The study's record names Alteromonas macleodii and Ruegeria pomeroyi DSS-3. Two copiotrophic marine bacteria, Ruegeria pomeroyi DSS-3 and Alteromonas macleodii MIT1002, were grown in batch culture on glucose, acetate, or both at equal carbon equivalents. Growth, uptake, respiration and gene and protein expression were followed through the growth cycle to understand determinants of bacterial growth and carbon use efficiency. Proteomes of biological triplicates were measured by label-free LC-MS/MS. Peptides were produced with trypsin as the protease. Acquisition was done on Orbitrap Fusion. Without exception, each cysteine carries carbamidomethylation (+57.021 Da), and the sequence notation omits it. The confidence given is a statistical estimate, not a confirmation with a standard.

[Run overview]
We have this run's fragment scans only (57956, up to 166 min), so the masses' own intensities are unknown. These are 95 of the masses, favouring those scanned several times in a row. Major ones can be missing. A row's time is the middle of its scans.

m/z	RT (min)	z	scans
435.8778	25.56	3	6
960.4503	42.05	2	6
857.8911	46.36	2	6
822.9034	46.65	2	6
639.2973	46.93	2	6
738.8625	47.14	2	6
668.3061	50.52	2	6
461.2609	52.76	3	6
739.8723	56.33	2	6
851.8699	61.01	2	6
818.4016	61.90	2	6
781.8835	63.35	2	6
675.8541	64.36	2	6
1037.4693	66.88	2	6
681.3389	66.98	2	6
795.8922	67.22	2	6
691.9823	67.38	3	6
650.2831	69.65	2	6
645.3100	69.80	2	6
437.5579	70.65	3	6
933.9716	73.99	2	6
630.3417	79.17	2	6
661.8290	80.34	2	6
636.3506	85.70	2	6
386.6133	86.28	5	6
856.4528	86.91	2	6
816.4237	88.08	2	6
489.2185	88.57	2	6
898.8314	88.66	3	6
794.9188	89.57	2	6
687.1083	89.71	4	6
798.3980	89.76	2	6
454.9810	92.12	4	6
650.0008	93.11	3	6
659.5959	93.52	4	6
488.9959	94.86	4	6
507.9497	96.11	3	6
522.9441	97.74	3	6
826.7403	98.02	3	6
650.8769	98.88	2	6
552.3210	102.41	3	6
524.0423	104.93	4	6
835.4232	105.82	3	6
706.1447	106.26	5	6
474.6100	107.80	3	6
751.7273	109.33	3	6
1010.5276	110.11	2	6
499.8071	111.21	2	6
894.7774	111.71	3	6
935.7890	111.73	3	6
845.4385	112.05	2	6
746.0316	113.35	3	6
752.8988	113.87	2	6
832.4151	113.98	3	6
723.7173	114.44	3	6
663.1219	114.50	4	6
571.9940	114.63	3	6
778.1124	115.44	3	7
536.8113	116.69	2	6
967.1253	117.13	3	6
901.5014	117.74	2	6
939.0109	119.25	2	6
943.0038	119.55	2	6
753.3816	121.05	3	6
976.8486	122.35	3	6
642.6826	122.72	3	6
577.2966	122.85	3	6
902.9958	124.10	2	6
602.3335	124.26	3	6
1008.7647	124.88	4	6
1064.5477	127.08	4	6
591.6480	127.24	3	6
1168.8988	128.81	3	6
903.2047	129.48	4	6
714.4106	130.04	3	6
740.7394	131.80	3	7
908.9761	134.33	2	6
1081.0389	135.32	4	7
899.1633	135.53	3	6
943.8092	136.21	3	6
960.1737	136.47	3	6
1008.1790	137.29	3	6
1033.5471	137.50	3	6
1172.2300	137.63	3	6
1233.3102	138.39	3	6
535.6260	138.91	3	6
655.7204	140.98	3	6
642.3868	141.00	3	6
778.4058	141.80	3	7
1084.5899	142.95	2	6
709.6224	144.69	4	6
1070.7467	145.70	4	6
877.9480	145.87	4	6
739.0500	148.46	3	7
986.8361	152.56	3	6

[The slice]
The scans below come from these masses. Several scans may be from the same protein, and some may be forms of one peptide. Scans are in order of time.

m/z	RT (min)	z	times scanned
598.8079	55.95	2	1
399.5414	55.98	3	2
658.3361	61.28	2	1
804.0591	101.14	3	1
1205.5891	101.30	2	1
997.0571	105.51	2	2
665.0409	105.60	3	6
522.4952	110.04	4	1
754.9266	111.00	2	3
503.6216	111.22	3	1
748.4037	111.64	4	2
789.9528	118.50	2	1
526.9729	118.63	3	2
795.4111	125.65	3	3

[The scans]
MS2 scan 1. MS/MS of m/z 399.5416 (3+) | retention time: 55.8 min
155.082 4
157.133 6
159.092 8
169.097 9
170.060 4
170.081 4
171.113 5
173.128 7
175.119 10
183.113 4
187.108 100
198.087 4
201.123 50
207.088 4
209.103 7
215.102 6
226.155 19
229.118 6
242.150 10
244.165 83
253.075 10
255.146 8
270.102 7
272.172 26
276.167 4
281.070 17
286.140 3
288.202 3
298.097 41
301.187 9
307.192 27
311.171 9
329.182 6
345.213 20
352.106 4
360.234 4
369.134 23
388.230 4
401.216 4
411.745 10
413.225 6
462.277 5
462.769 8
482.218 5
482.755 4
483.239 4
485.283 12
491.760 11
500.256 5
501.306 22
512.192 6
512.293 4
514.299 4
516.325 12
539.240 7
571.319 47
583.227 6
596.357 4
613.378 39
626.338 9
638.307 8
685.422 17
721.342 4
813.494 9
Call: DVCHALGVTPK, firm
Source protein: Methylenetetrahydrofolate reductase (metF, Q5LP36)
Fragment ions:
155.082 4 ?
157.133 6 ?
159.092 8 ?
169.097 9 ?
170.060 4 ?
170.081 4 ?
171.113 5 ?
173.128 7 ?
175.119 10 ?
183.113 4 ?
187.108 100 a2
198.087 4 ?
201.123 50 ?
207.088 4 ?
209.103 7 ?
215.102 6 b2
226.155 19 y2-H2O
229.118 6 ?
242.150 10 y5-H2O²⁺
244.165 83 y2
253.075 10 ?
255.146 8 ?
270.102 7 ?
272.172 26 ?
276.167 4 ?
281.070 17 ?
286.140 3 ?
288.202 3 ?
298.097 41 ?
301.187 9 ?
307.192 27 ?
311.171 9 ?
329.182 6 ?
345.213 20 y3
352.106 4 ?
360.234 4 ?
369.134 23 internal CHA
388.230 4 ?
401.216 4 ?
411.745 10 y8²⁺
413.225 6 ?
462.277 5 ?
462.769 8 ?
482.218 5 internal CHAL
482.755 4 y9-H2O²⁺
483.239 4 ?
485.283 12 ?
491.760 11 y9²⁺
500.256 5 ?
501.306 22 y5
512.192 6 b4
512.293 4 ?
514.299 4 ?
516.325 12 ?
539.240 7 ?
571.319 47 ?
583.227 6 b5
596.357 4 ?
613.378 39 ?
626.338 9 ?
638.307 8 ?
685.422 17 y7
721.342 4 ?
813.494 9 ?

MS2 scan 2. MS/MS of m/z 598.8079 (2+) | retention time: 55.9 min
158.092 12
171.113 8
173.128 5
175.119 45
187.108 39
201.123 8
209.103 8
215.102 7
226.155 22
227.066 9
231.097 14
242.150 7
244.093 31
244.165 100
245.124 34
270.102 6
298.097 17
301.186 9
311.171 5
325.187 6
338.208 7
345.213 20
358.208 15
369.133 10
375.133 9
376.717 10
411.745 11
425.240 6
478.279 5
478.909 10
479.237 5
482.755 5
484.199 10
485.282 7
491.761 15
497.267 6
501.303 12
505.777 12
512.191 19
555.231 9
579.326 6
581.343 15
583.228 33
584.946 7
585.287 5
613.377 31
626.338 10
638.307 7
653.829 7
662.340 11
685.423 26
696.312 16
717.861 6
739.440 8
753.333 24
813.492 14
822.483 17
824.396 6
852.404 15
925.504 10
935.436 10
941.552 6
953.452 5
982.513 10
Same neutral mass as scan 1, in a different charge state and at about the same time. The peaks in common include that scan's b4, b5, y2, y3, y5, y7, y8²⁺ and y9²⁺.
Call: DVCHALGVTPK, firm
Source protein: Methylenetetrahydrofolate reductase (metF, Q5LP36)
Fragment ions:
158.092 12 ?
171.113 8 internal LG
173.128 5 internal VT-CO
175.119 45 ?
187.108 39 a2
201.123 8 internal VT
209.103 8 internal HA
215.102 7 b2
226.155 22 y2-H2O
227.066 9 ?
231.097 14 ?
242.150 7 y5-H2O²⁺
244.093 31 ?
244.165 100 y2
245.124 34 ?
270.102 6 internal CH-CO
298.097 17 internal CH
301.186 9 ?
311.171 5 ?
325.187 6 ?
338.208 7 ?
345.213 20 y3
358.208 15 ?
369.133 10 internal CHA
375.133 9 b3
376.717 10 ?
411.745 11 y8²⁺
425.240 6 ?
478.279 5 ?
478.909 10 ?
479.237 5 ?
482.755 5 y9-H2O²⁺
484.199 10 a4
485.282 7 ?
491.761 15 y9²⁺
497.267 6 ?
501.303 12 y5
505.777 12 ?
512.191 19 b4
555.231 9 a5
579.326 6 ?
581.343 15 ?
583.228 33 b5
584.946 7 ?
585.287 5 ?
613.377 31 ?
626.338 10 ?
638.307 7 ?
653.829 7 ?
662.340 11 ?
685.423 26 y7
696.312 16 b6
717.861 6 ?
739.440 8 ?
753.333 24 b7
813.492 14 ?
822.483 17 y8
824.396 6 ?
852.404 15 b8
925.504 10 ?
935.436 10 b9-H2O
941.552 6 ?
953.452 5 b9
982.513 10 y9

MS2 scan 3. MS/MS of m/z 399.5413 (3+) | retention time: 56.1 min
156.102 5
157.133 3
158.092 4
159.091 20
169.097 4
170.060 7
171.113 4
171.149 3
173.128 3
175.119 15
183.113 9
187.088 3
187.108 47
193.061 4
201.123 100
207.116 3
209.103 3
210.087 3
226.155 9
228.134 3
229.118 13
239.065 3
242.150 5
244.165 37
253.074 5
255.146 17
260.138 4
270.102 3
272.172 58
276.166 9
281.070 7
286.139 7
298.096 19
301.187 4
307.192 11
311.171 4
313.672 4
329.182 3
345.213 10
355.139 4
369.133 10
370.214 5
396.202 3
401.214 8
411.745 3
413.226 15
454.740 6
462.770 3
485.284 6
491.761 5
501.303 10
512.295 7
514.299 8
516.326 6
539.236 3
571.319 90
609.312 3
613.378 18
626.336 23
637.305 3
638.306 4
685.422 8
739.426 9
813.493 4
The same neutral mass as scan 2, at another charge and at about the same time. The peaks in common include scan 2's y2, y3, y5, y7, y8²⁺ and y9²⁺.
Call: DVCHALGVTPK, firm
Source protein: Methylenetetrahydrofolate reductase (metF, Q5LP36)
Fragment ions:
156.102 5 ?
157.133 3 ?
158.092 4 ?
159.091 20 ?
169.097 4 ?
170.060 7 ?
171.113 4 ?
171.149 3 ?
173.128 3 ?
175.119 15 ?
183.113 9 ?
187.088 3 ?
187.108 47 a2
193.061 4 ?
201.123 100 ?
207.116 3 ?
209.103 3 ?
210.087 3 ?
226.155 9 y2-H2O
228.134 3 ?
229.118 13 ?
239.065 3 ?
242.150 5 y5-H2O²⁺
244.165 37 y2
253.074 5 ?
255.146 17 ?
260.138 4 ?
270.102 3 ?
272.172 58 ?
276.166 9 ?
281.070 7 ?
286.139 7 ?
298.096 19 ?
301.187 4 ?
307.192 11 ?
311.171 4 ?
313.672 4 ?
329.182 3 ?
345.213 10 y3
355.139 4 ?
369.133 10 ?
370.214 5 ?
396.202 3 ?
401.214 8 ?
411.745 3 y8²⁺
413.226 15 ?
454.740 6 ?
462.770 3 ?
485.284 6 ?
491.761 5 y9²⁺
501.303 10 y5
512.295 7 ?
514.299 8 ?
516.326 6 ?
539.236 3 ?
571.319 90 ?
609.312 3 ?
613.378 18 ?
626.336 23 ?
637.305 3 ?
638.306 4 ?
685.422 8 y7
739.426 9 ?
813.493 4 ?
Looks chimeric with: NGTWINVHTR [z=3] - 175.119 = y1, 276.166 = y2, 413.226 = y3, 512.295 = y4, 626.336 = y5, 739.426 = y6

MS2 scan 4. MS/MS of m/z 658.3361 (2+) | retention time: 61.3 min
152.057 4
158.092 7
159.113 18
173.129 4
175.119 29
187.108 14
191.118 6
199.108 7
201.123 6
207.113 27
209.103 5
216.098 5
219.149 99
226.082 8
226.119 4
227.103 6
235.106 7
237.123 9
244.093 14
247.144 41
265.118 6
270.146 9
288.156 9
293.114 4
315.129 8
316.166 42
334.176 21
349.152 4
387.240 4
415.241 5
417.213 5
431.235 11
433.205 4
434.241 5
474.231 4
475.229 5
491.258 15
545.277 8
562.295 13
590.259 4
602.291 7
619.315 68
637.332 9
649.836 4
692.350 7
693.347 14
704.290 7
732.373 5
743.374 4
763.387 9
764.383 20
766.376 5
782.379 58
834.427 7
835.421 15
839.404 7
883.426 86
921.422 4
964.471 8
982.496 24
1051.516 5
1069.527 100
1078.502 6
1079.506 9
Call: FVSVTYGAGGTTR, firm
Source protein: Methylenetetrahydrofolate reductase (metF, Q5LP36)
Fragment ions:
152.057 4 ?
158.092 7 y1-NH3
159.113 18 internal VS-CO
173.129 4 internal VT-CO
175.119 29 y1
187.108 14 internal VS
191.118 6 ?
199.108 7 ?
201.123 6 internal VT
207.113 27 ?
209.103 5 ?
216.098 5 internal GGT
219.149 99 a2
226.082 8 ?
226.119 4 ?
227.103 6 ?
235.106 7 ?
237.123 9 internal TY-CO
244.093 14 ?
247.144 41 b2
265.118 6 internal TY
270.146 9 internal SVT-H2O
288.156 9 internal SVT
293.114 4 ?
315.129 8 ?
316.166 42 b3-H2O
334.176 21 b3
349.152 4 internal YGAG
387.240 4 ?
415.241 5 ?
417.213 5 y4-NH3
431.235 11 ?
433.205 4 ?
434.241 5 y4
474.231 4 y5-NH3
475.229 5 ?
491.258 15 y5
545.277 8 ?
562.295 13 y6
590.259 4 ?
602.291 7 y7-NH3
619.315 68 y7
637.332 9 ?
649.836 4 ?
692.350 7 ?
693.347 14 ?
704.290 7 ?
732.373 5 ?
743.374 4 ?
763.387 9 ?
764.383 20 ?
766.376 5 ?
782.379 58 y8
834.427 7 ?
835.421 15 ?
839.404 7 ?
883.426 86 y9
921.422 4 ?
964.471 8 ?
982.496 24 y10
1051.516 5 y11-H2O
1069.527 100 y11
1078.502 6 ?
1079.506 9 ?

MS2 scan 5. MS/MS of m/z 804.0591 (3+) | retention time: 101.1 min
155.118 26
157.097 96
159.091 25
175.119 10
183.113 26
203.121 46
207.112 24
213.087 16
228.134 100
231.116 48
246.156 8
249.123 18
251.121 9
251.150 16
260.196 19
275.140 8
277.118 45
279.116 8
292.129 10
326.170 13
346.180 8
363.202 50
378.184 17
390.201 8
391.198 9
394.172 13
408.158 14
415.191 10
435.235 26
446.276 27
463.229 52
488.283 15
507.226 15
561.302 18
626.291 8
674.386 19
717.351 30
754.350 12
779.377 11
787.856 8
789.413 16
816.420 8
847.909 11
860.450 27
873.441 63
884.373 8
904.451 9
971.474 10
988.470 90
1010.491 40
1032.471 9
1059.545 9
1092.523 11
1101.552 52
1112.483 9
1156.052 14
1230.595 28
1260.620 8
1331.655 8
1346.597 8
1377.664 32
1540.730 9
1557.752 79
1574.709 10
Call: VGAYPDIHPEASNAQADIDWLK, firm
Source protein: Methylenetetrahydrofolate reductase (metF, Q5LP36)
Fragment ions:
155.118 26 ?
157.097 96 b2
159.091 25 W immonium
175.119 10 ?
183.113 26 ?
203.121 46 ?
207.112 24 ?
213.087 16 ?
228.134 100 b3
231.116 48 ?
246.156 8 ?
249.123 18 ?
251.121 9 ?
251.150 16 ?
260.196 19 y2
275.140 8 ?
277.118 45 ?
279.116 8 ?
292.129 10 internal GAY
326.170 13 internal PDI
346.180 8 ?
363.202 50 a4
378.184 17 ?
390.201 8 ?
391.198 9 b4
394.172 13 ?
408.158 14 ?
415.191 10 ?
435.235 26 ?
446.276 27 y3
463.229 52 internal PDIH
488.283 15 ?
507.226 15 ?
561.302 18 y4
626.291 8 ?
674.386 19 y5
717.351 30 ?
754.350 12 ?
779.377 11 y14²⁺
787.856 8 ?
789.413 16 y6
816.420 8 ?
847.909 11 y15²⁺
860.450 27 y7
873.441 63 ?
884.373 8 ?
904.451 9 y16²⁺
971.474 10 y8-NH3
988.470 90 ?
1010.491 40 y18²⁺
1032.471 9 ?
1059.545 9 y9
1092.523 11 ?
1101.552 52 ?
1112.483 9 ?
1156.052 14 y21²⁺
1230.595 28 ?
1260.620 8 y11
1331.655 8 y12
1346.597 8 ?
1377.664 32 ?
1540.730 9 y14-NH3
1557.752 79 y14
1574.709 10 ?

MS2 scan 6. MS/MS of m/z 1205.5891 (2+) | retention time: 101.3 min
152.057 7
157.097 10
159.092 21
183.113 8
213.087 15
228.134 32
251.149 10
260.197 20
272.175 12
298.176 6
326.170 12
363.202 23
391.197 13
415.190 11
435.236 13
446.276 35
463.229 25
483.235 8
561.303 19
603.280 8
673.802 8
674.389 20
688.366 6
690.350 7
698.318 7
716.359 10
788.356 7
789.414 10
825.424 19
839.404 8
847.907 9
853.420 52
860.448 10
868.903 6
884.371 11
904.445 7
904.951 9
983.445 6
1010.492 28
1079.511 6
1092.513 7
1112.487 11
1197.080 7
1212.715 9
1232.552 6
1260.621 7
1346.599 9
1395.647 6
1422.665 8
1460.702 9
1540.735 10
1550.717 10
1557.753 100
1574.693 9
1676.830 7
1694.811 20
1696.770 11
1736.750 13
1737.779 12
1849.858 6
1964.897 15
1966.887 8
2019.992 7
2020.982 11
The same neutral mass as scan 5, in a different charge state and at about the same time. Shared peaks include scan 5's y5, y6, y7, y11, y14, y15²⁺, y16²⁺ and y18²⁺.
Call: VGAYPDIHPEASNAQADIDWLK, firm
Source protein: Methylenetetrahydrofolate reductase (metF, Q5LP36)
Fragment ions:
152.057 7 ?
157.097 10 b2
159.092 21 W immonium
183.113 8 ?
213.087 15 internal PD
228.134 32 b3
251.149 10 internal IH
260.197 20 y2
272.175 12 ?
298.176 6 ?
326.170 12 internal PDI
363.202 23 a4
391.197 13 b4
415.190 11 ?
435.236 13 ?
446.276 35 y3
463.229 25 internal PDIH
483.235 8 ?
561.303 19 y4
603.280 8 b6
673.802 8 ?
674.389 20 y5
688.366 6 a7
690.350 7 ?
698.318 7 ?
716.359 10 b7
788.356 7 ?
789.414 10 y6
825.424 19 a8
839.404 8 y15-NH3²⁺
847.907 9 y15²⁺
853.420 52 b8
860.448 10 y7
868.903 6 b17²⁺
884.371 11 ?
904.445 7 y16²⁺
904.951 9 y16²⁺ isotope
983.445 6 ?
1010.492 28 y18²⁺
1079.511 6 b10
1092.513 7 ?
1112.487 11 ?
1197.080 7 precursor-NH3²⁺
1212.715 9 ?
1232.552 6 ?
1260.621 7 y11
1346.599 9 ?
1395.647 6 ?
1422.665 8 b14
1460.702 9 y13
1540.735 10 y14-NH3
1550.717 10 b15
1557.753 100 y14
1574.693 9 ?
1676.830 7 ?
1694.811 20 y15
1696.770 11 ?
1736.750 13 ?
1737.779 12 ?
1849.858 6 b18
1964.897 15 b19
1966.887 8 ?
2019.992 7 y18
2020.982 11 y18 isotope

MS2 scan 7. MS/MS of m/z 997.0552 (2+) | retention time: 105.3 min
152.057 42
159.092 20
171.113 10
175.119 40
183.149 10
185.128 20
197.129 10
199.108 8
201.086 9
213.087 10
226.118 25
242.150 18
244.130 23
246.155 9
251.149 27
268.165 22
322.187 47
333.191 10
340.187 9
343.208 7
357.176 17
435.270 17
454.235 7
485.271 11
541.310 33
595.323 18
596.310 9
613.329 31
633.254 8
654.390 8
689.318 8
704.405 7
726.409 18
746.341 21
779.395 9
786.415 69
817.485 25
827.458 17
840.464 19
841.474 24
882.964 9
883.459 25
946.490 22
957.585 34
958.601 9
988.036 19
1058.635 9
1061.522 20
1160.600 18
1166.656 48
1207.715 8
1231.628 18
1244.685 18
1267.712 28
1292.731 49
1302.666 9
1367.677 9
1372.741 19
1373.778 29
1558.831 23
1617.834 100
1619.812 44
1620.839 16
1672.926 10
Call: AGIDKQITPGILPIENWK, good
Source protein: Methylenetetrahydrofolate reductase (metF, Q5LP36)
Fragment ions:
152.057 42 ?
159.092 20 W immonium
171.113 10 ?
175.119 40 ?
183.149 10 ?
185.128 20 ?
197.129 10 ?
199.108 8 ?
201.086 9 ?
213.087 10 ?
226.118 25 ?
242.150 18 b3
244.130 23 ?
246.155 9 ?
251.149 27 ?
268.165 22 internal PGI
322.187 47 ?
333.191 10 y2
340.187 9 internal PIE
343.208 7 ?
357.176 17 b4
435.270 17 ?
454.235 7 ?
485.271 11 b5
541.310 33 ?
595.323 18 b6-H2O
596.310 9 b6-NH3
613.329 31 b6
633.254 8 ?
654.390 8 ?
689.318 8 ?
704.405 7 ?
726.409 18 b7
746.341 21 ?
779.395 9 ?
786.415 69 y6
817.485 25 ?
827.458 17 b8
840.464 19 ?
841.474 24 ?
882.964 9 ?
883.459 25 ?
946.490 22 ?
957.585 34 ?
958.601 9 ?
988.036 19 precursor-H2O²⁺
1058.635 9 ?
1061.522 20 ?
1160.600 18 ?
1166.656 48 y10
1207.715 8 b12
1231.628 18 ?
1244.685 18 ?
1267.712 28 y11
1292.731 49 ?
1302.666 9 ?
1367.677 9 ?
1372.741 19 ?
1373.778 29 ?
1558.831 23 ?
1617.834 100 ?
1619.812 44 ?
1620.839 16 ?
1672.926 10 ?

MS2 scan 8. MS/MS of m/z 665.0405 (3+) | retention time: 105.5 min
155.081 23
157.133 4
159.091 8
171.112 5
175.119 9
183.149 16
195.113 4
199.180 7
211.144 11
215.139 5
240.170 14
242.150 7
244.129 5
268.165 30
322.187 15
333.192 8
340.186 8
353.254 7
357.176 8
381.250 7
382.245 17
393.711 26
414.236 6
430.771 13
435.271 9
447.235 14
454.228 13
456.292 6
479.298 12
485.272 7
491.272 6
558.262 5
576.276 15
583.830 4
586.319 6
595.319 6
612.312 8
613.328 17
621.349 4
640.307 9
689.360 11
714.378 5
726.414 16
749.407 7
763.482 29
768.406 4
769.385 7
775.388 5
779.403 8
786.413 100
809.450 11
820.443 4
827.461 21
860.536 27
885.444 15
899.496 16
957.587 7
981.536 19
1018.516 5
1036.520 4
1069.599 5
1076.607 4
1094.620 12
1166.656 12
The same neutral mass as scan 7, in a different charge state and at about the same time. Recurring here: that scan's b4, b5, b6, b7, b8, y2, y6 and y10.
Call: AGIDKQITPGILPIENWK, firm
Source protein: Methylenetetrahydrofolate reductase (metF, Q5LP36)
Fragment ions:
155.081 23 internal PG
157.133 4 ?
159.091 8 W immonium
171.112 5 internal GI
175.119 9 ?
183.149 16 internal LP-CO
195.113 4 ?
199.180 7 ?
211.144 11 internal LP
215.139 5 internal IT
240.170 14 ?
242.150 7 b3
244.129 5 internal DK
268.165 30 internal PGI
322.187 15 ?
333.192 8 y2
340.186 8 internal PIE
353.254 7 ?
357.176 8 b4
381.250 7 internal PGIL
382.245 17 ?
393.711 26 y6²⁺
414.236 6 b8²⁺
430.771 13 ?
435.271 9 ?
447.235 14 y3
454.228 13 internal PIEN
456.292 6 ?
479.298 12 ?
485.272 7 b5
491.272 6 b10²⁺
558.262 5 y4-H2O
576.276 15 y4
583.830 4 y10²⁺
586.319 6 ?
595.319 6 b6-H2O
612.312 8 ?
613.328 17 b6
621.349 4 ?
640.307 9 internal PIENW
689.360 11 y5
714.378 5 ?
726.414 16 b7
749.407 7 ?
763.482 29 ?
768.406 4 y6-H2O
769.385 7 y6-NH3
775.388 5 ?
779.403 8 ?
786.413 100 y6
809.450 11 b8-H2O
820.443 4 ?
827.461 21 b8
860.536 27 ?
885.444 15 ?
899.496 16 y7
957.587 7 ?
981.536 19 b10
1018.516 5 ?
1036.520 4 ?
1069.599 5 y9
1076.607 4 b11-H2O
1094.620 12 b11
1166.656 12 y10
Looks chimeric with: ALHLWQADTPPPPLPLAR [z=3] - 175.119 = y1, 322.187 = b3, 435.271 = b4, 456.292 = y4, 621.349 = b5, 749.407 = b6, 763.482 = y7, 820.443 = b7, 860.536 = y8, 957.587 = y9, 1036.520 = b9

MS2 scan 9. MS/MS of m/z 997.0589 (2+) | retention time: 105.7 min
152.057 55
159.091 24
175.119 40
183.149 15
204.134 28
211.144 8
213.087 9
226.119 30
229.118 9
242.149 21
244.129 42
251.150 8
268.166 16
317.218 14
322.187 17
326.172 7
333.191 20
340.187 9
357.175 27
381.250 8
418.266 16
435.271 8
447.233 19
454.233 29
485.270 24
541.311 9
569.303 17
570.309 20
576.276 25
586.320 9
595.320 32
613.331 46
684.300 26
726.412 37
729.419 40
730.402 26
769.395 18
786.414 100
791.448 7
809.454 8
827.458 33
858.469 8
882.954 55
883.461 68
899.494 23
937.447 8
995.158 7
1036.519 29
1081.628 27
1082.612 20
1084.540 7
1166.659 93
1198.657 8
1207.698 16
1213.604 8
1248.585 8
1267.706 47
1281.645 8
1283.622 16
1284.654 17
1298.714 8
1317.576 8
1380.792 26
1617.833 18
The same neutral mass as scan 8, at another charge and at about the same time. The peaks in common include that scan's b7, b8, y2, y3, y4, y6, y7 and y10.
Call: AGIDKQITPGILPIENWK, firm
Source protein: Methylenetetrahydrofolate reductase (metF, Q5LP36)
Fragment ions:
152.057 55 ?
159.091 24 W immonium
175.119 40 ?
183.149 15 internal LP-CO
204.134 28 ?
211.144 8 internal LP
213.087 9 ?
226.119 30 ?
229.118 9 ?
242.149 21 b3
244.129 42 internal DK
251.150 8 ?
268.166 16 internal PGI
317.218 14 ?
322.187 17 ?
326.172 7 ?
333.191 20 y2
340.187 9 internal PIE
357.175 27 b4
381.250 8 internal PGIL
418.266 16 ?
435.271 8 ?
447.233 19 y3
454.233 29 ?
485.270 24 b5
541.311 9 ?
569.303 17 ?
570.309 20 ?
576.276 25 y4
586.320 9 ?
595.320 32 b6-H2O
613.331 46 b6
684.300 26 ?
726.412 37 b7
729.419 40 ?
730.402 26 ?
769.395 18 ?
786.414 100 y6
791.448 7 ?
809.454 8 b8-H2O
827.458 33 b8
858.469 8 ?
882.954 55 ?
883.461 68 ?
899.494 23 y7
937.447 8 ?
995.158 7 ?
1036.519 29 ?
1081.628 27 ?
1082.612 20 ?
1084.540 7 ?
1166.659 93 y10
1198.657 8 ?
1207.698 16 b12
1213.604 8 ?
1248.585 8 ?
1267.706 47 y11
1281.645 8 ?
1283.622 16 ?
1284.654 17 ?
1298.714 8 ?
1317.576 8 ?
1380.792 26 y12
1617.833 18 ?
Looks chimeric with: IDPPSWSEPGVVPDVTLGK [z=2] - 204.134 = y2, 229.118 = b2, 317.218 = y3, 326.172 = b3, 418.266 = y4, 1081.628 = y11

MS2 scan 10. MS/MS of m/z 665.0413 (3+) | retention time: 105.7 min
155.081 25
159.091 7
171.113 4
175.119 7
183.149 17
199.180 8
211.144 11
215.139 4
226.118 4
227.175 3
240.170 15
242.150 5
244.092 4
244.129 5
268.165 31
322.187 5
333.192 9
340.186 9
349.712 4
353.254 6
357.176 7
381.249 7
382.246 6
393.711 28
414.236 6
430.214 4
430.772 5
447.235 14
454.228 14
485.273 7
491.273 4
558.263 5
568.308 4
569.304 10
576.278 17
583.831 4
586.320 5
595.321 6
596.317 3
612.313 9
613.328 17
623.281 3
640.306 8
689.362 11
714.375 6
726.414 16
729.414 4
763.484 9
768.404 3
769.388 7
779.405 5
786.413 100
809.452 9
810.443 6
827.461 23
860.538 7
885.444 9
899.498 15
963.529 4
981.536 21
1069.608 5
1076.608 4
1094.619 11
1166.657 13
Same neutral mass as scan 9, at another charge and at about the same time. Recurring here: that scan's b7, b8, y2, y3, y4, y6, y7 and y10.
Call: AGIDKQITPGILPIENWK, firm
Source protein: Methylenetetrahydrofolate reductase (metF, Q5LP36)
Fragment ions:
155.081 25 internal PG
159.091 7 W immonium
171.113 4 internal GI
175.119 7 ?
183.149 17 internal LP-CO
199.180 8 internal IL-CO
211.144 11 internal LP
215.139 4 internal IT
226.118 4 ?
227.175 3 internal IL
240.170 15 ?
242.150 5 b3
244.092 4 internal EN
244.129 5 internal DK
268.165 31 internal PGI
322.187 5 ?
333.192 9 y2
340.186 9 internal PIE
349.712 4 ?
353.254 6 ?
357.176 7 b4
381.249 7 internal PGIL
382.246 6 ?
393.711 28 y6²⁺
414.236 6 b8²⁺
430.214 4 ?
430.772 5 ?
447.235 14 y3
454.228 14 internal PIEN
485.273 7 b5
491.273 4 b10²⁺
558.263 5 y4-H2O
568.308 4 ?
569.304 10 ?
576.278 17 y4
583.831 4 y10²⁺
586.320 5 ?
595.321 6 b6-H2O
596.317 3 ?
612.313 9 ?
613.328 17 b6
623.281 3 ?
640.306 8 internal PIENW
689.362 11 y5
714.375 6 ?
726.414 16 b7
729.414 4 ?
763.484 9 ?
768.404 3 y6-H2O
769.388 7 y6-NH3
779.405 5 ?
786.413 100 y6
809.452 9 b8-H2O
810.443 6 b8-NH3
827.461 23 b8
860.538 7 ?
885.444 9 ?
899.498 15 y7
963.529 4 b10-H2O
981.536 21 b10
1069.608 5 y9
1076.608 4 b11-H2O
1094.619 11 b11
1166.657 13 y10

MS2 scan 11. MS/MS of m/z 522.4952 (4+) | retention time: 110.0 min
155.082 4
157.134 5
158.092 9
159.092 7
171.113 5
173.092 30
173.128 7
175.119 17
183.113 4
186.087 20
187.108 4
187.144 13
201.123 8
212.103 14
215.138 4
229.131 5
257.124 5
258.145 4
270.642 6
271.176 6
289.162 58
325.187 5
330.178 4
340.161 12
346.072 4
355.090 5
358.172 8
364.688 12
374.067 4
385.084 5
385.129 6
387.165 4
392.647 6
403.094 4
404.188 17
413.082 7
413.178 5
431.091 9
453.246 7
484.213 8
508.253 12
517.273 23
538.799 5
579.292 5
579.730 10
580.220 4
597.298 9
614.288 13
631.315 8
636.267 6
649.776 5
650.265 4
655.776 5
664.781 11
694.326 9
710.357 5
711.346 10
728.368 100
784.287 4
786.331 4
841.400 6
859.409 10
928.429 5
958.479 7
Call: not identified

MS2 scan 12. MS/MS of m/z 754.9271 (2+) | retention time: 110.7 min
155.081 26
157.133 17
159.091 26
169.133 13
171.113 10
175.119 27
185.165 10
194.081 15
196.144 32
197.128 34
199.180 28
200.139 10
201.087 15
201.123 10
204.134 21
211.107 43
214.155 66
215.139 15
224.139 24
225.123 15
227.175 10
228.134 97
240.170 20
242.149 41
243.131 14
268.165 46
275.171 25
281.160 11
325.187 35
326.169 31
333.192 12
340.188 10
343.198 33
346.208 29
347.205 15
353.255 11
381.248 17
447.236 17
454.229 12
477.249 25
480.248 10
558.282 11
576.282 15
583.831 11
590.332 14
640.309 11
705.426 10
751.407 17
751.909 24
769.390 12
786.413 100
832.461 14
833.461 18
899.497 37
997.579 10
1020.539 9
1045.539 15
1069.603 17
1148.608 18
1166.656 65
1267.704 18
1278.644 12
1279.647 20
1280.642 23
Against scan 7, the neutral mass is about 484.26 Da lighter. The peaks in common include scan 7's y2, y6, y10 and y11. Shifted by that mass: scan 7's b7 to 242.149 (b2 here), b8 to 343.198 (b3 here).
Call: QITPGILPIENWK, firm
Source protein: Methylenetetrahydrofolate reductase (metF, Q5LP36)
Fragment ions:
155.081 26 internal PG
157.133 17 ?
159.091 26 W immonium
169.133 13 ?
171.113 10 internal GI
175.119 27 ?
185.165 10 ?
194.081 15 ?
196.144 32 ?
197.128 34 internal IT-H2O
199.180 28 internal IL-CO
200.139 10 ?
201.087 15 ?
201.123 10 ?
204.134 21 ?
211.107 43 ?
214.155 66 a2
215.139 15 internal IT
224.139 24 b2-H2O
225.123 15 b2-NH3
227.175 10 internal IL
228.134 97 ?
240.170 20 ?
242.149 41 b2
243.131 14 internal IE
268.165 46 internal PGI
275.171 25 ?
281.160 11 ?
325.187 35 b3-H2O
326.169 31 b3-NH3
333.192 12 y2
340.188 10 internal PIE
343.198 33 b3
346.208 29 ?
347.205 15 ?
353.255 11 ?
381.248 17 internal PGIL
447.236 17 y3
454.229 12 internal PIEN
477.249 25 ?
480.248 10 b5-NH3
558.282 11 ?
576.282 15 y4
583.831 11 y10²⁺
590.332 14 ?
640.309 11 internal PIENW
705.426 10 b7-H2O
751.407 17 ?
751.909 24 ?
769.390 12 y6-NH3
786.413 100 y6
832.461 14 ?
833.461 18 ?
899.497 37 y7
997.579 10 ?
1020.539 9 ?
1045.539 15 ?
1069.603 17 y9
1148.608 18 ?
1166.656 65 y10
1267.704 18 y11
1278.644 12 ?
1279.647 20 ?
1280.642 23 ?
Looks chimeric with: VQMDTVELLMAAGK [z=2] - 204.134 = y2, 228.134 = b2, 275.171 = y3, 346.208 = y4, 477.249 = y5, 590.332 = y6, 832.461 = y8, 1278.644 = y12

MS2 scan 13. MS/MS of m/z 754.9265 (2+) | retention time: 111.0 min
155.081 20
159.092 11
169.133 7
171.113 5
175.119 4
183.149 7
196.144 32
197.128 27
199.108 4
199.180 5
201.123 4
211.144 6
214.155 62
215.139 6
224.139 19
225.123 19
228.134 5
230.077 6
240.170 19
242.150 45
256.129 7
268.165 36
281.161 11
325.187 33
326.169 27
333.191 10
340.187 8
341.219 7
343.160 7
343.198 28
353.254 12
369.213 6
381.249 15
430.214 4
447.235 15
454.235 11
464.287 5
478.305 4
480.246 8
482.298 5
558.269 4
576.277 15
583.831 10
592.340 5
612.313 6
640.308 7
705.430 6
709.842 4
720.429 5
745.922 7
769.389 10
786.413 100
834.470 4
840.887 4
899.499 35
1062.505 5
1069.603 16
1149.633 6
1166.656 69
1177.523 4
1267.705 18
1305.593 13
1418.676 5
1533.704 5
Same precursor as scan 12 and at about the same time. Recurring here: that scan's y3, y4, y6, y7, y9, y10, y10²⁺ and y11.
Call: QITPGILPIENWK, firm
Source protein: Methylenetetrahydrofolate reductase (metF, Q5LP36)
Fragment ions:
155.081 20 internal PG
159.092 11 W immonium
169.133 7 ?
171.113 5 internal GI
175.119 4 ?
183.149 7 internal LP-CO
196.144 32 ?
197.128 27 internal IT-H2O
199.108 4 internal TP
199.180 5 ?
201.123 4 ?
211.144 6 internal LP
214.155 62 a2
215.139 6 internal IT
224.139 19 b2-H2O
225.123 19 b2-NH3
228.134 5 ?
230.077 6 ?
240.170 19 ?
242.150 45 b2
256.129 7 internal TPG
268.165 36 internal PGI
281.161 11 ?
325.187 33 b3-H2O
326.169 27 b3-NH3
333.191 10 y2
340.187 8 internal PIE
341.219 7 ?
343.160 7 ?
343.198 28 b3
353.254 12 ?
369.213 6 internal ITPG
381.249 15 internal PGIL
430.214 4 ?
447.235 15 y3
454.235 11 ?
464.287 5 ?
478.305 4 internal PGILP
480.246 8 b5-NH3
482.298 5 ?
558.269 4 y4-H2O
576.277 15 y4
583.831 10 y10²⁺
592.340 5 b6-H2O
612.313 6 ?
640.308 7 internal PIENW
705.430 6 b7-H2O
709.842 4 ?
720.429 5 ?
745.922 7 precursor-H2O²⁺
769.389 10 y6-NH3
786.413 100 y6
834.470 4 ?
840.887 4 ?
899.499 35 y7
1062.505 5 ?
1069.603 16 y9
1149.633 6 y10-NH3
1166.656 69 y10
1177.523 4 ?
1267.705 18 y11
1305.593 13 ?
1418.676 5 ?
1533.704 5 ?

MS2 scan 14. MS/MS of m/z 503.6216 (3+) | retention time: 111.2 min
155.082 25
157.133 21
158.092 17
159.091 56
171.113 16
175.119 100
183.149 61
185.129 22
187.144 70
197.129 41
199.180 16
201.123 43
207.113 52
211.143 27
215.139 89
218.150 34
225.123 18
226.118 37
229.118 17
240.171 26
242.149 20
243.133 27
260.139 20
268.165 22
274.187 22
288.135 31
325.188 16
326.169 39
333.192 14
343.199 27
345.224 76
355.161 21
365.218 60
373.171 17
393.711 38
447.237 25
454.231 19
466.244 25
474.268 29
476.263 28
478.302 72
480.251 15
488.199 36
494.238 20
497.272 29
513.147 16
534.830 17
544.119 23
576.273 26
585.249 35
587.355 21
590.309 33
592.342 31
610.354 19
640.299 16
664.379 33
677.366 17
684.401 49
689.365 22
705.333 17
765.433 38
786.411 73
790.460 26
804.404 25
The same neutral mass as scan 12, at another charge and at about the same time. Shared peaks include that scan's b2, b3, y2, y3, y4 and y6.
Call: QITPGILPIENWK, firm
Source protein: Methylenetetrahydrofolate reductase (metF, Q5LP36)
Fragment ions:
155.082 25 ?
157.133 21 ?
158.092 17 ?
159.091 56 W immonium
171.113 16 ?
175.119 100 ?
183.149 61 ?
185.129 22 ?
187.144 70 ?
197.129 41 ?
199.180 16 ?
201.123 43 ?
207.113 52 ?
211.143 27 ?
215.139 89 ?
218.150 34 ?
225.123 18 b2-NH3
226.118 37 ?
229.118 17 ?
240.171 26 ?
242.149 20 b2
243.133 27 ?
260.139 20 ?
268.165 22 internal PGI
274.187 22 ?
288.135 31 ?
325.188 16 b3-H2O
326.169 39 b3-NH3
333.192 14 y2
343.199 27 b3
345.224 76 ?
355.161 21 ?
365.218 60 ?
373.171 17 ?
393.711 38 y6²⁺
447.237 25 y3
454.231 19 internal PIEN
466.244 25 ?
474.268 29 ?
476.263 28 ?
478.302 72 internal PGILP
480.251 15 b5-NH3
488.199 36 ?
494.238 20 ?
497.272 29 b5
513.147 16 ?
534.830 17 ?
544.119 23 ?
576.273 26 y4
585.249 35 ?
587.355 21 ?
590.309 33 ?
592.342 31 b6-H2O
610.354 19 b6
640.299 16 ?
664.379 33 ?
677.366 17 ?
684.401 49 ?
689.365 22 y5
705.333 17 ?
765.433 38 ?
786.411 73 y6
790.460 26 ?
804.404 25 ?

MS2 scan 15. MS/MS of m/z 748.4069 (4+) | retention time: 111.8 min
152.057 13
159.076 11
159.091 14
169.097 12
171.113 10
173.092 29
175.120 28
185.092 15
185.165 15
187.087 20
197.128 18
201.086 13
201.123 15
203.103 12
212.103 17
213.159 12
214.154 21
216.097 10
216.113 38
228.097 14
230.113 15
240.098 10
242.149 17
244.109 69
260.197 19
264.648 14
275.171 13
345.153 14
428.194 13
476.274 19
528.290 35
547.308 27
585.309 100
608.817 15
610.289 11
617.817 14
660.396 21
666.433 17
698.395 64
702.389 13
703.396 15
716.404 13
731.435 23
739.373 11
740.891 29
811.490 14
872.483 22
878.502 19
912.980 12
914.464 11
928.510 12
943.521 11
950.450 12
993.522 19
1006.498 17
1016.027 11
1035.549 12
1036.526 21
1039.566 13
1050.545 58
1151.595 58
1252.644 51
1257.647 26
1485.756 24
Call: unidentified

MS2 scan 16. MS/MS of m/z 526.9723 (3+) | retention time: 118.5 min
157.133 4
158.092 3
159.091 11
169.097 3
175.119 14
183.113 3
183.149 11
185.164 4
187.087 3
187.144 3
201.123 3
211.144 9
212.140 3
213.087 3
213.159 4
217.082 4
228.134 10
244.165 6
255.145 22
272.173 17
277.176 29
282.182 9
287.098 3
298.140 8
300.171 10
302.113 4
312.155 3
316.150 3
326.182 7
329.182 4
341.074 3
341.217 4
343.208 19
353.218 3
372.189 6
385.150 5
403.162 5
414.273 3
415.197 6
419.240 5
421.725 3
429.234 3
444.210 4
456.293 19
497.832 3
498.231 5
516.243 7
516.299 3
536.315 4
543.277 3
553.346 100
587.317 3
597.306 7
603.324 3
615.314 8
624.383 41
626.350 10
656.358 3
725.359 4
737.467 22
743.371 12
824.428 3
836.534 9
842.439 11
Call: LWDTVQVLAPLAPR, firm
Source protein: Methylenetetrahydrofolate reductase (metF, Q5LP36)
Fragment ions:
157.133 4 ?
158.092 3 y1-NH3
159.091 11 W immonium
169.097 3 internal AP
175.119 14 y1
183.113 3 internal TV-H2O
183.149 11 internal PL-CO
185.164 4 internal VL-CO
187.087 3 ?
187.144 3 ?
201.123 3 internal TV
211.144 9 internal PL
212.140 3 ?
213.087 3 ?
213.159 4 internal VL
217.082 4 internal DT
228.134 10 internal VQ
244.165 6 ?
255.145 22 y2-NH3
272.173 17 y2
277.176 29 y5²⁺
282.182 9 internal LAP
287.098 3 ?
298.140 8 internal DTV-H2O
300.171 10 b2
302.113 4 internal WD
312.155 3 ?
316.150 3 internal DTV
326.182 7 y3-NH3
329.182 4 internal TVQ
341.074 3 ?
341.217 4 internal QVL
343.208 19 y3
353.218 3 internal APLA
372.189 6 ?
385.150 5 internal WDT-H2O
403.162 5 internal WDT
414.273 3 ?
415.197 6 b3
419.240 5 ?
421.725 3 ?
429.234 3 ?
444.210 4 internal DTVQ
456.293 19 y4
497.832 3 ?
498.231 5 b4-H2O
516.243 7 b4
516.299 3 ?
536.315 4 y5-NH3
543.277 3 ?
553.346 100 y5
587.317 3 a5
597.306 7 b5-H2O
603.324 3 ?
615.314 8 b5
624.383 41 y6
626.350 10 ?
656.358 3 ?
725.359 4 b6-H2O
737.467 22 y7
743.371 12 b6
824.428 3 b7-H2O
836.534 9 y8
842.439 11 b7

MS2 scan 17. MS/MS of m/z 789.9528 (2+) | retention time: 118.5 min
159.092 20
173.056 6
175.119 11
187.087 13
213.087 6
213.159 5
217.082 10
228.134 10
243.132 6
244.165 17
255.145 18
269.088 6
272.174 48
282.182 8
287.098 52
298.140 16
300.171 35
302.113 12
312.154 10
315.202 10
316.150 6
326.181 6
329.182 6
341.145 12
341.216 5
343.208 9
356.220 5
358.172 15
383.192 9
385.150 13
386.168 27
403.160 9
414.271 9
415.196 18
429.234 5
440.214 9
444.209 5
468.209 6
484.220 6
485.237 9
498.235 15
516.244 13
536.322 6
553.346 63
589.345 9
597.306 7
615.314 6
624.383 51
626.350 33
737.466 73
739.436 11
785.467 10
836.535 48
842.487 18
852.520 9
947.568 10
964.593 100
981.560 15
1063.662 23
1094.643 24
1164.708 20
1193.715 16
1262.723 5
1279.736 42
Same neutral mass as scan 16, at another charge and at about the same time. Recurring here: that scan's b5, y1, y2, y3, y5, y6, y7 and y8.
Call: LWDTVQVLAPLAPR, firm
Source protein: Methylenetetrahydrofolate reductase (metF, Q5LP36)
Fragment ions:
159.092 20 W immonium
173.056 6 ?
175.119 11 y1
187.087 13 ?
213.087 6 ?
213.159 5 internal VL
217.082 10 internal DT
228.134 10 internal VQ
243.132 6 ?
244.165 17 ?
255.145 18 y2-NH3
269.088 6 ?
272.174 48 y2
282.182 8 internal LAP
287.098 52 ?
298.140 16 internal DTV-H2O
300.171 35 b2
302.113 12 internal WD
312.154 10 ?
315.202 10 ?
316.150 6 internal DTV
326.181 6 y3-NH3
329.182 6 internal TVQ
341.145 12 ?
341.216 5 internal QVL
343.208 9 y3
356.220 5 ?
358.172 15 ?
383.192 9 ?
385.150 13 internal WDT-H2O
386.168 27 ?
403.160 9 internal WDT
414.271 9 ?
415.196 18 b3
429.234 5 ?
440.214 9 ?
444.209 5 internal DTVQ
468.209 6 ?
484.220 6 ?
485.237 9 ?
498.235 15 b4-H2O
516.244 13 b4
536.322 6 y5-NH3
553.346 63 y5
589.345 9 ?
597.306 7 b5-H2O
615.314 6 b5
624.383 51 y6
626.350 33 ?
737.466 73 y7
739.436 11 ?
785.467 10 ?
836.535 48 y8
842.487 18 ?
852.520 9 ?
947.568 10 y9-NH3
964.593 100 y9
981.560 15 ?
1063.662 23 y10
1094.643 24 ?
1164.708 20 y11
1193.715 16 ?
1262.723 5 ?
1279.736 42 y12
Looks chimeric with: DGNVVIELLPDVAPK [z=2] - 173.056 = b2, 244.165 = y2, 287.098 = b3, 315.202 = y3, 386.168 = b4, 414.271 = y4, 485.237 = b5, 626.350 = y6, 739.436 = y7, 852.520 = y8, 981.560 = y9, 1094.643 = y10, 1193.715 = y11

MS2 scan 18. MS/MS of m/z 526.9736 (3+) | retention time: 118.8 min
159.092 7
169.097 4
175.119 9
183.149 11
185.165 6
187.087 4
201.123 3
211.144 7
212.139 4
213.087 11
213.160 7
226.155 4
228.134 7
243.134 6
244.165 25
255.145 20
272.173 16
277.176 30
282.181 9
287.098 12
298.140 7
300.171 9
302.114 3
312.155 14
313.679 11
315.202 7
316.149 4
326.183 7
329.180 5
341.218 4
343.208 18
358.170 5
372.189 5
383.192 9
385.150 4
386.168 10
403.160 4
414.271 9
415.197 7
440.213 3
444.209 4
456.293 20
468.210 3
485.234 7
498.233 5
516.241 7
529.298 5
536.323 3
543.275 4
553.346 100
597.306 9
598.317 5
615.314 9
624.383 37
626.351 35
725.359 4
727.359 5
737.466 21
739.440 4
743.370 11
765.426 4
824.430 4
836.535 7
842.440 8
Same precursor as scan 16 and at about the same time. Shared peaks include scan 16's y2, y3, y4, y5, y5²⁺, y6, y7 and y8.
Call: LWDTVQVLAPLAPR, firm
Source protein: Methylenetetrahydrofolate reductase (metF, Q5LP36)
Fragment ions:
159.092 7 W immonium
169.097 4 internal AP
175.119 9 y1
183.149 11 internal PL-CO
185.165 6 internal VL-CO
187.087 4 ?
201.123 3 internal TV
211.144 7 internal PL
212.139 4 ?
213.087 11 ?
213.160 7 internal VL
226.155 4 ?
228.134 7 internal VQ
243.134 6 ?
244.165 25 ?
255.145 20 y2-NH3
272.173 16 y2
277.176 30 y5²⁺
282.181 9 internal LAP
287.098 12 ?
298.140 7 internal DTV-H2O
300.171 9 b2
302.114 3 internal WD
312.155 14 ?
313.679 11 ?
315.202 7 ?
316.149 4 internal DTV
326.183 7 y3-NH3
329.180 5 internal TVQ
341.218 4 internal QVL
343.208 18 y3
358.170 5 ?
372.189 5 ?
383.192 9 ?
385.150 4 internal WDT-H2O
386.168 10 ?
403.160 4 internal WDT
414.271 9 ?
415.197 7 b3
440.213 3 ?
444.209 4 internal DTVQ
456.293 20 y4
468.210 3 ?
485.234 7 ?
498.233 5 b4-H2O
516.241 7 b4
529.298 5 ?
536.323 3 y5-NH3
543.275 4 ?
553.346 100 y5
597.306 9 b5-H2O
598.317 5 ?
615.314 9 b5
624.383 37 y6
626.351 35 ?
725.359 4 b6-H2O
727.359 5 ?
737.466 21 y7
739.440 4 ?
743.370 11 b6
765.426 4 ?
824.430 4 b7-H2O
836.535 7 y8
842.440 8 b7
Looks chimeric with: DGNVVIELLPDVAPK [z=3] - 244.165 = y2, 287.098 = b3, 315.202 = y3, 386.168 = b4, 414.271 = y4, 485.234 = b5, 529.298 = y5, 598.317 = b6, 626.351 = y6, 727.359 = b7

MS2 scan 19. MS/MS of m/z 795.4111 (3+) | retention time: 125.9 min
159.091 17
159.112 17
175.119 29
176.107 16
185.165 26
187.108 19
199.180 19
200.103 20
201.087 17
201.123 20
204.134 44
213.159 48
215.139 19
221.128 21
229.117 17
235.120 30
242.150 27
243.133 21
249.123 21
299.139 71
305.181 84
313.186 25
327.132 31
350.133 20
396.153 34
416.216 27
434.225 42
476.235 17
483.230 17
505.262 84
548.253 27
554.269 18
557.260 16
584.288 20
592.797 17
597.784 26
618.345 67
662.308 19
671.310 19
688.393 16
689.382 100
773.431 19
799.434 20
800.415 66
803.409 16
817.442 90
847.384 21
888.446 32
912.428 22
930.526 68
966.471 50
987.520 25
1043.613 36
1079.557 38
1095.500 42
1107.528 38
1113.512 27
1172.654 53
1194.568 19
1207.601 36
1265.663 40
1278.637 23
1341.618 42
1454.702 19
Call: FTPHPGGFANSVELIQALAETGK, firm
Source protein: Methylenetetrahydrofolate reductase (metF, Q5LP36)
Fragment ions:
159.091 17 ?
159.112 17 ?
175.119 29 ?
176.107 16 ?
185.165 26 ?
187.108 19 y2-NH3
199.180 19 ?
200.103 20 internal QA
201.087 17 internal AE
201.123 20 internal VE-CO
204.134 44 y2
213.159 48 ?
215.139 19 internal EL-CO
221.128 21 a2
229.117 17 internal VE
235.120 30 internal PH
242.150 27 internal IQ
243.133 21 internal EL
249.123 21 b2
299.139 71 ?
305.181 84 y3
313.186 25 internal IQA
327.132 31 ?
350.133 20 ?
396.153 34 ?
416.216 27 y4-H2O
434.225 42 y4
476.235 17 ?
483.230 17 b4
505.262 84 y5
548.253 27 b11-H2O²⁺
554.269 18 ?
557.260 16 b11²⁺
584.288 20 ?
592.797 17 ?
597.784 26 b12-H2O²⁺
618.345 67 y6
662.308 19 b13-H2O²⁺
671.310 19 b13²⁺
688.393 16 ?
689.382 100 y7
773.431 19 ?
799.434 20 y8-H2O
800.415 66 y8-NH3
803.409 16 ?
817.442 90 y8
847.384 21 ?
888.446 32 ?
912.428 22 b9
930.526 68 y9
966.471 50 ?
987.520 25 ?
1043.613 36 y10
1079.557 38 ?
1095.500 42 b11-H2O
1107.528 38 ?
1113.512 27 b11
1172.654 53 y11
1194.568 19 b12-H2O
1207.601 36 ?
1265.663 40 ?
1278.637 23 ?
1341.618 42 b13
1454.702 19 b14

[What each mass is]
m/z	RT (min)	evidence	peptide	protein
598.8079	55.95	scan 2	DVCHALGVTPK	metF
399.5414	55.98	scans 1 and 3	DVCHALGVTPK	metF
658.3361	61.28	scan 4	FVSVTYGAGGTTR	metF
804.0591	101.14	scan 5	VGAYPDIHPEASNAQADIDWLK	metF
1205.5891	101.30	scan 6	VGAYPDIHPEASNAQADIDWLK	metF
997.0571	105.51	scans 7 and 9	AGIDKQITPGILPIENWK	metF
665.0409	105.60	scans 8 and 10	AGIDKQITPGILPIENWK	metF
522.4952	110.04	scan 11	not assigned	-
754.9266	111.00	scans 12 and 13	QITPGILPIENWK	metF
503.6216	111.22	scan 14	QITPGILPIENWK	metF
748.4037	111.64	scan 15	not assigned	-
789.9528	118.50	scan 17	LWDTVQVLAPLAPR	metF
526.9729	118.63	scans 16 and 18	LWDTVQVLAPLAPR	metF
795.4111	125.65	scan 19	FTPHPGGFANSVELIQALAETGK	metF

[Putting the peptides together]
- Scans 1, 2, 3, 4, 5, 6, 7, 8, 9, 10, 12, 13, 14, 16, 17, 18 and 19: 7 peptides of Methylenetetrahydrofolate reductase (metF, Q5LP36). These scans cover residues 41-67, 128-150, 155-176, 207-224 and 290-300 of its 307 residues.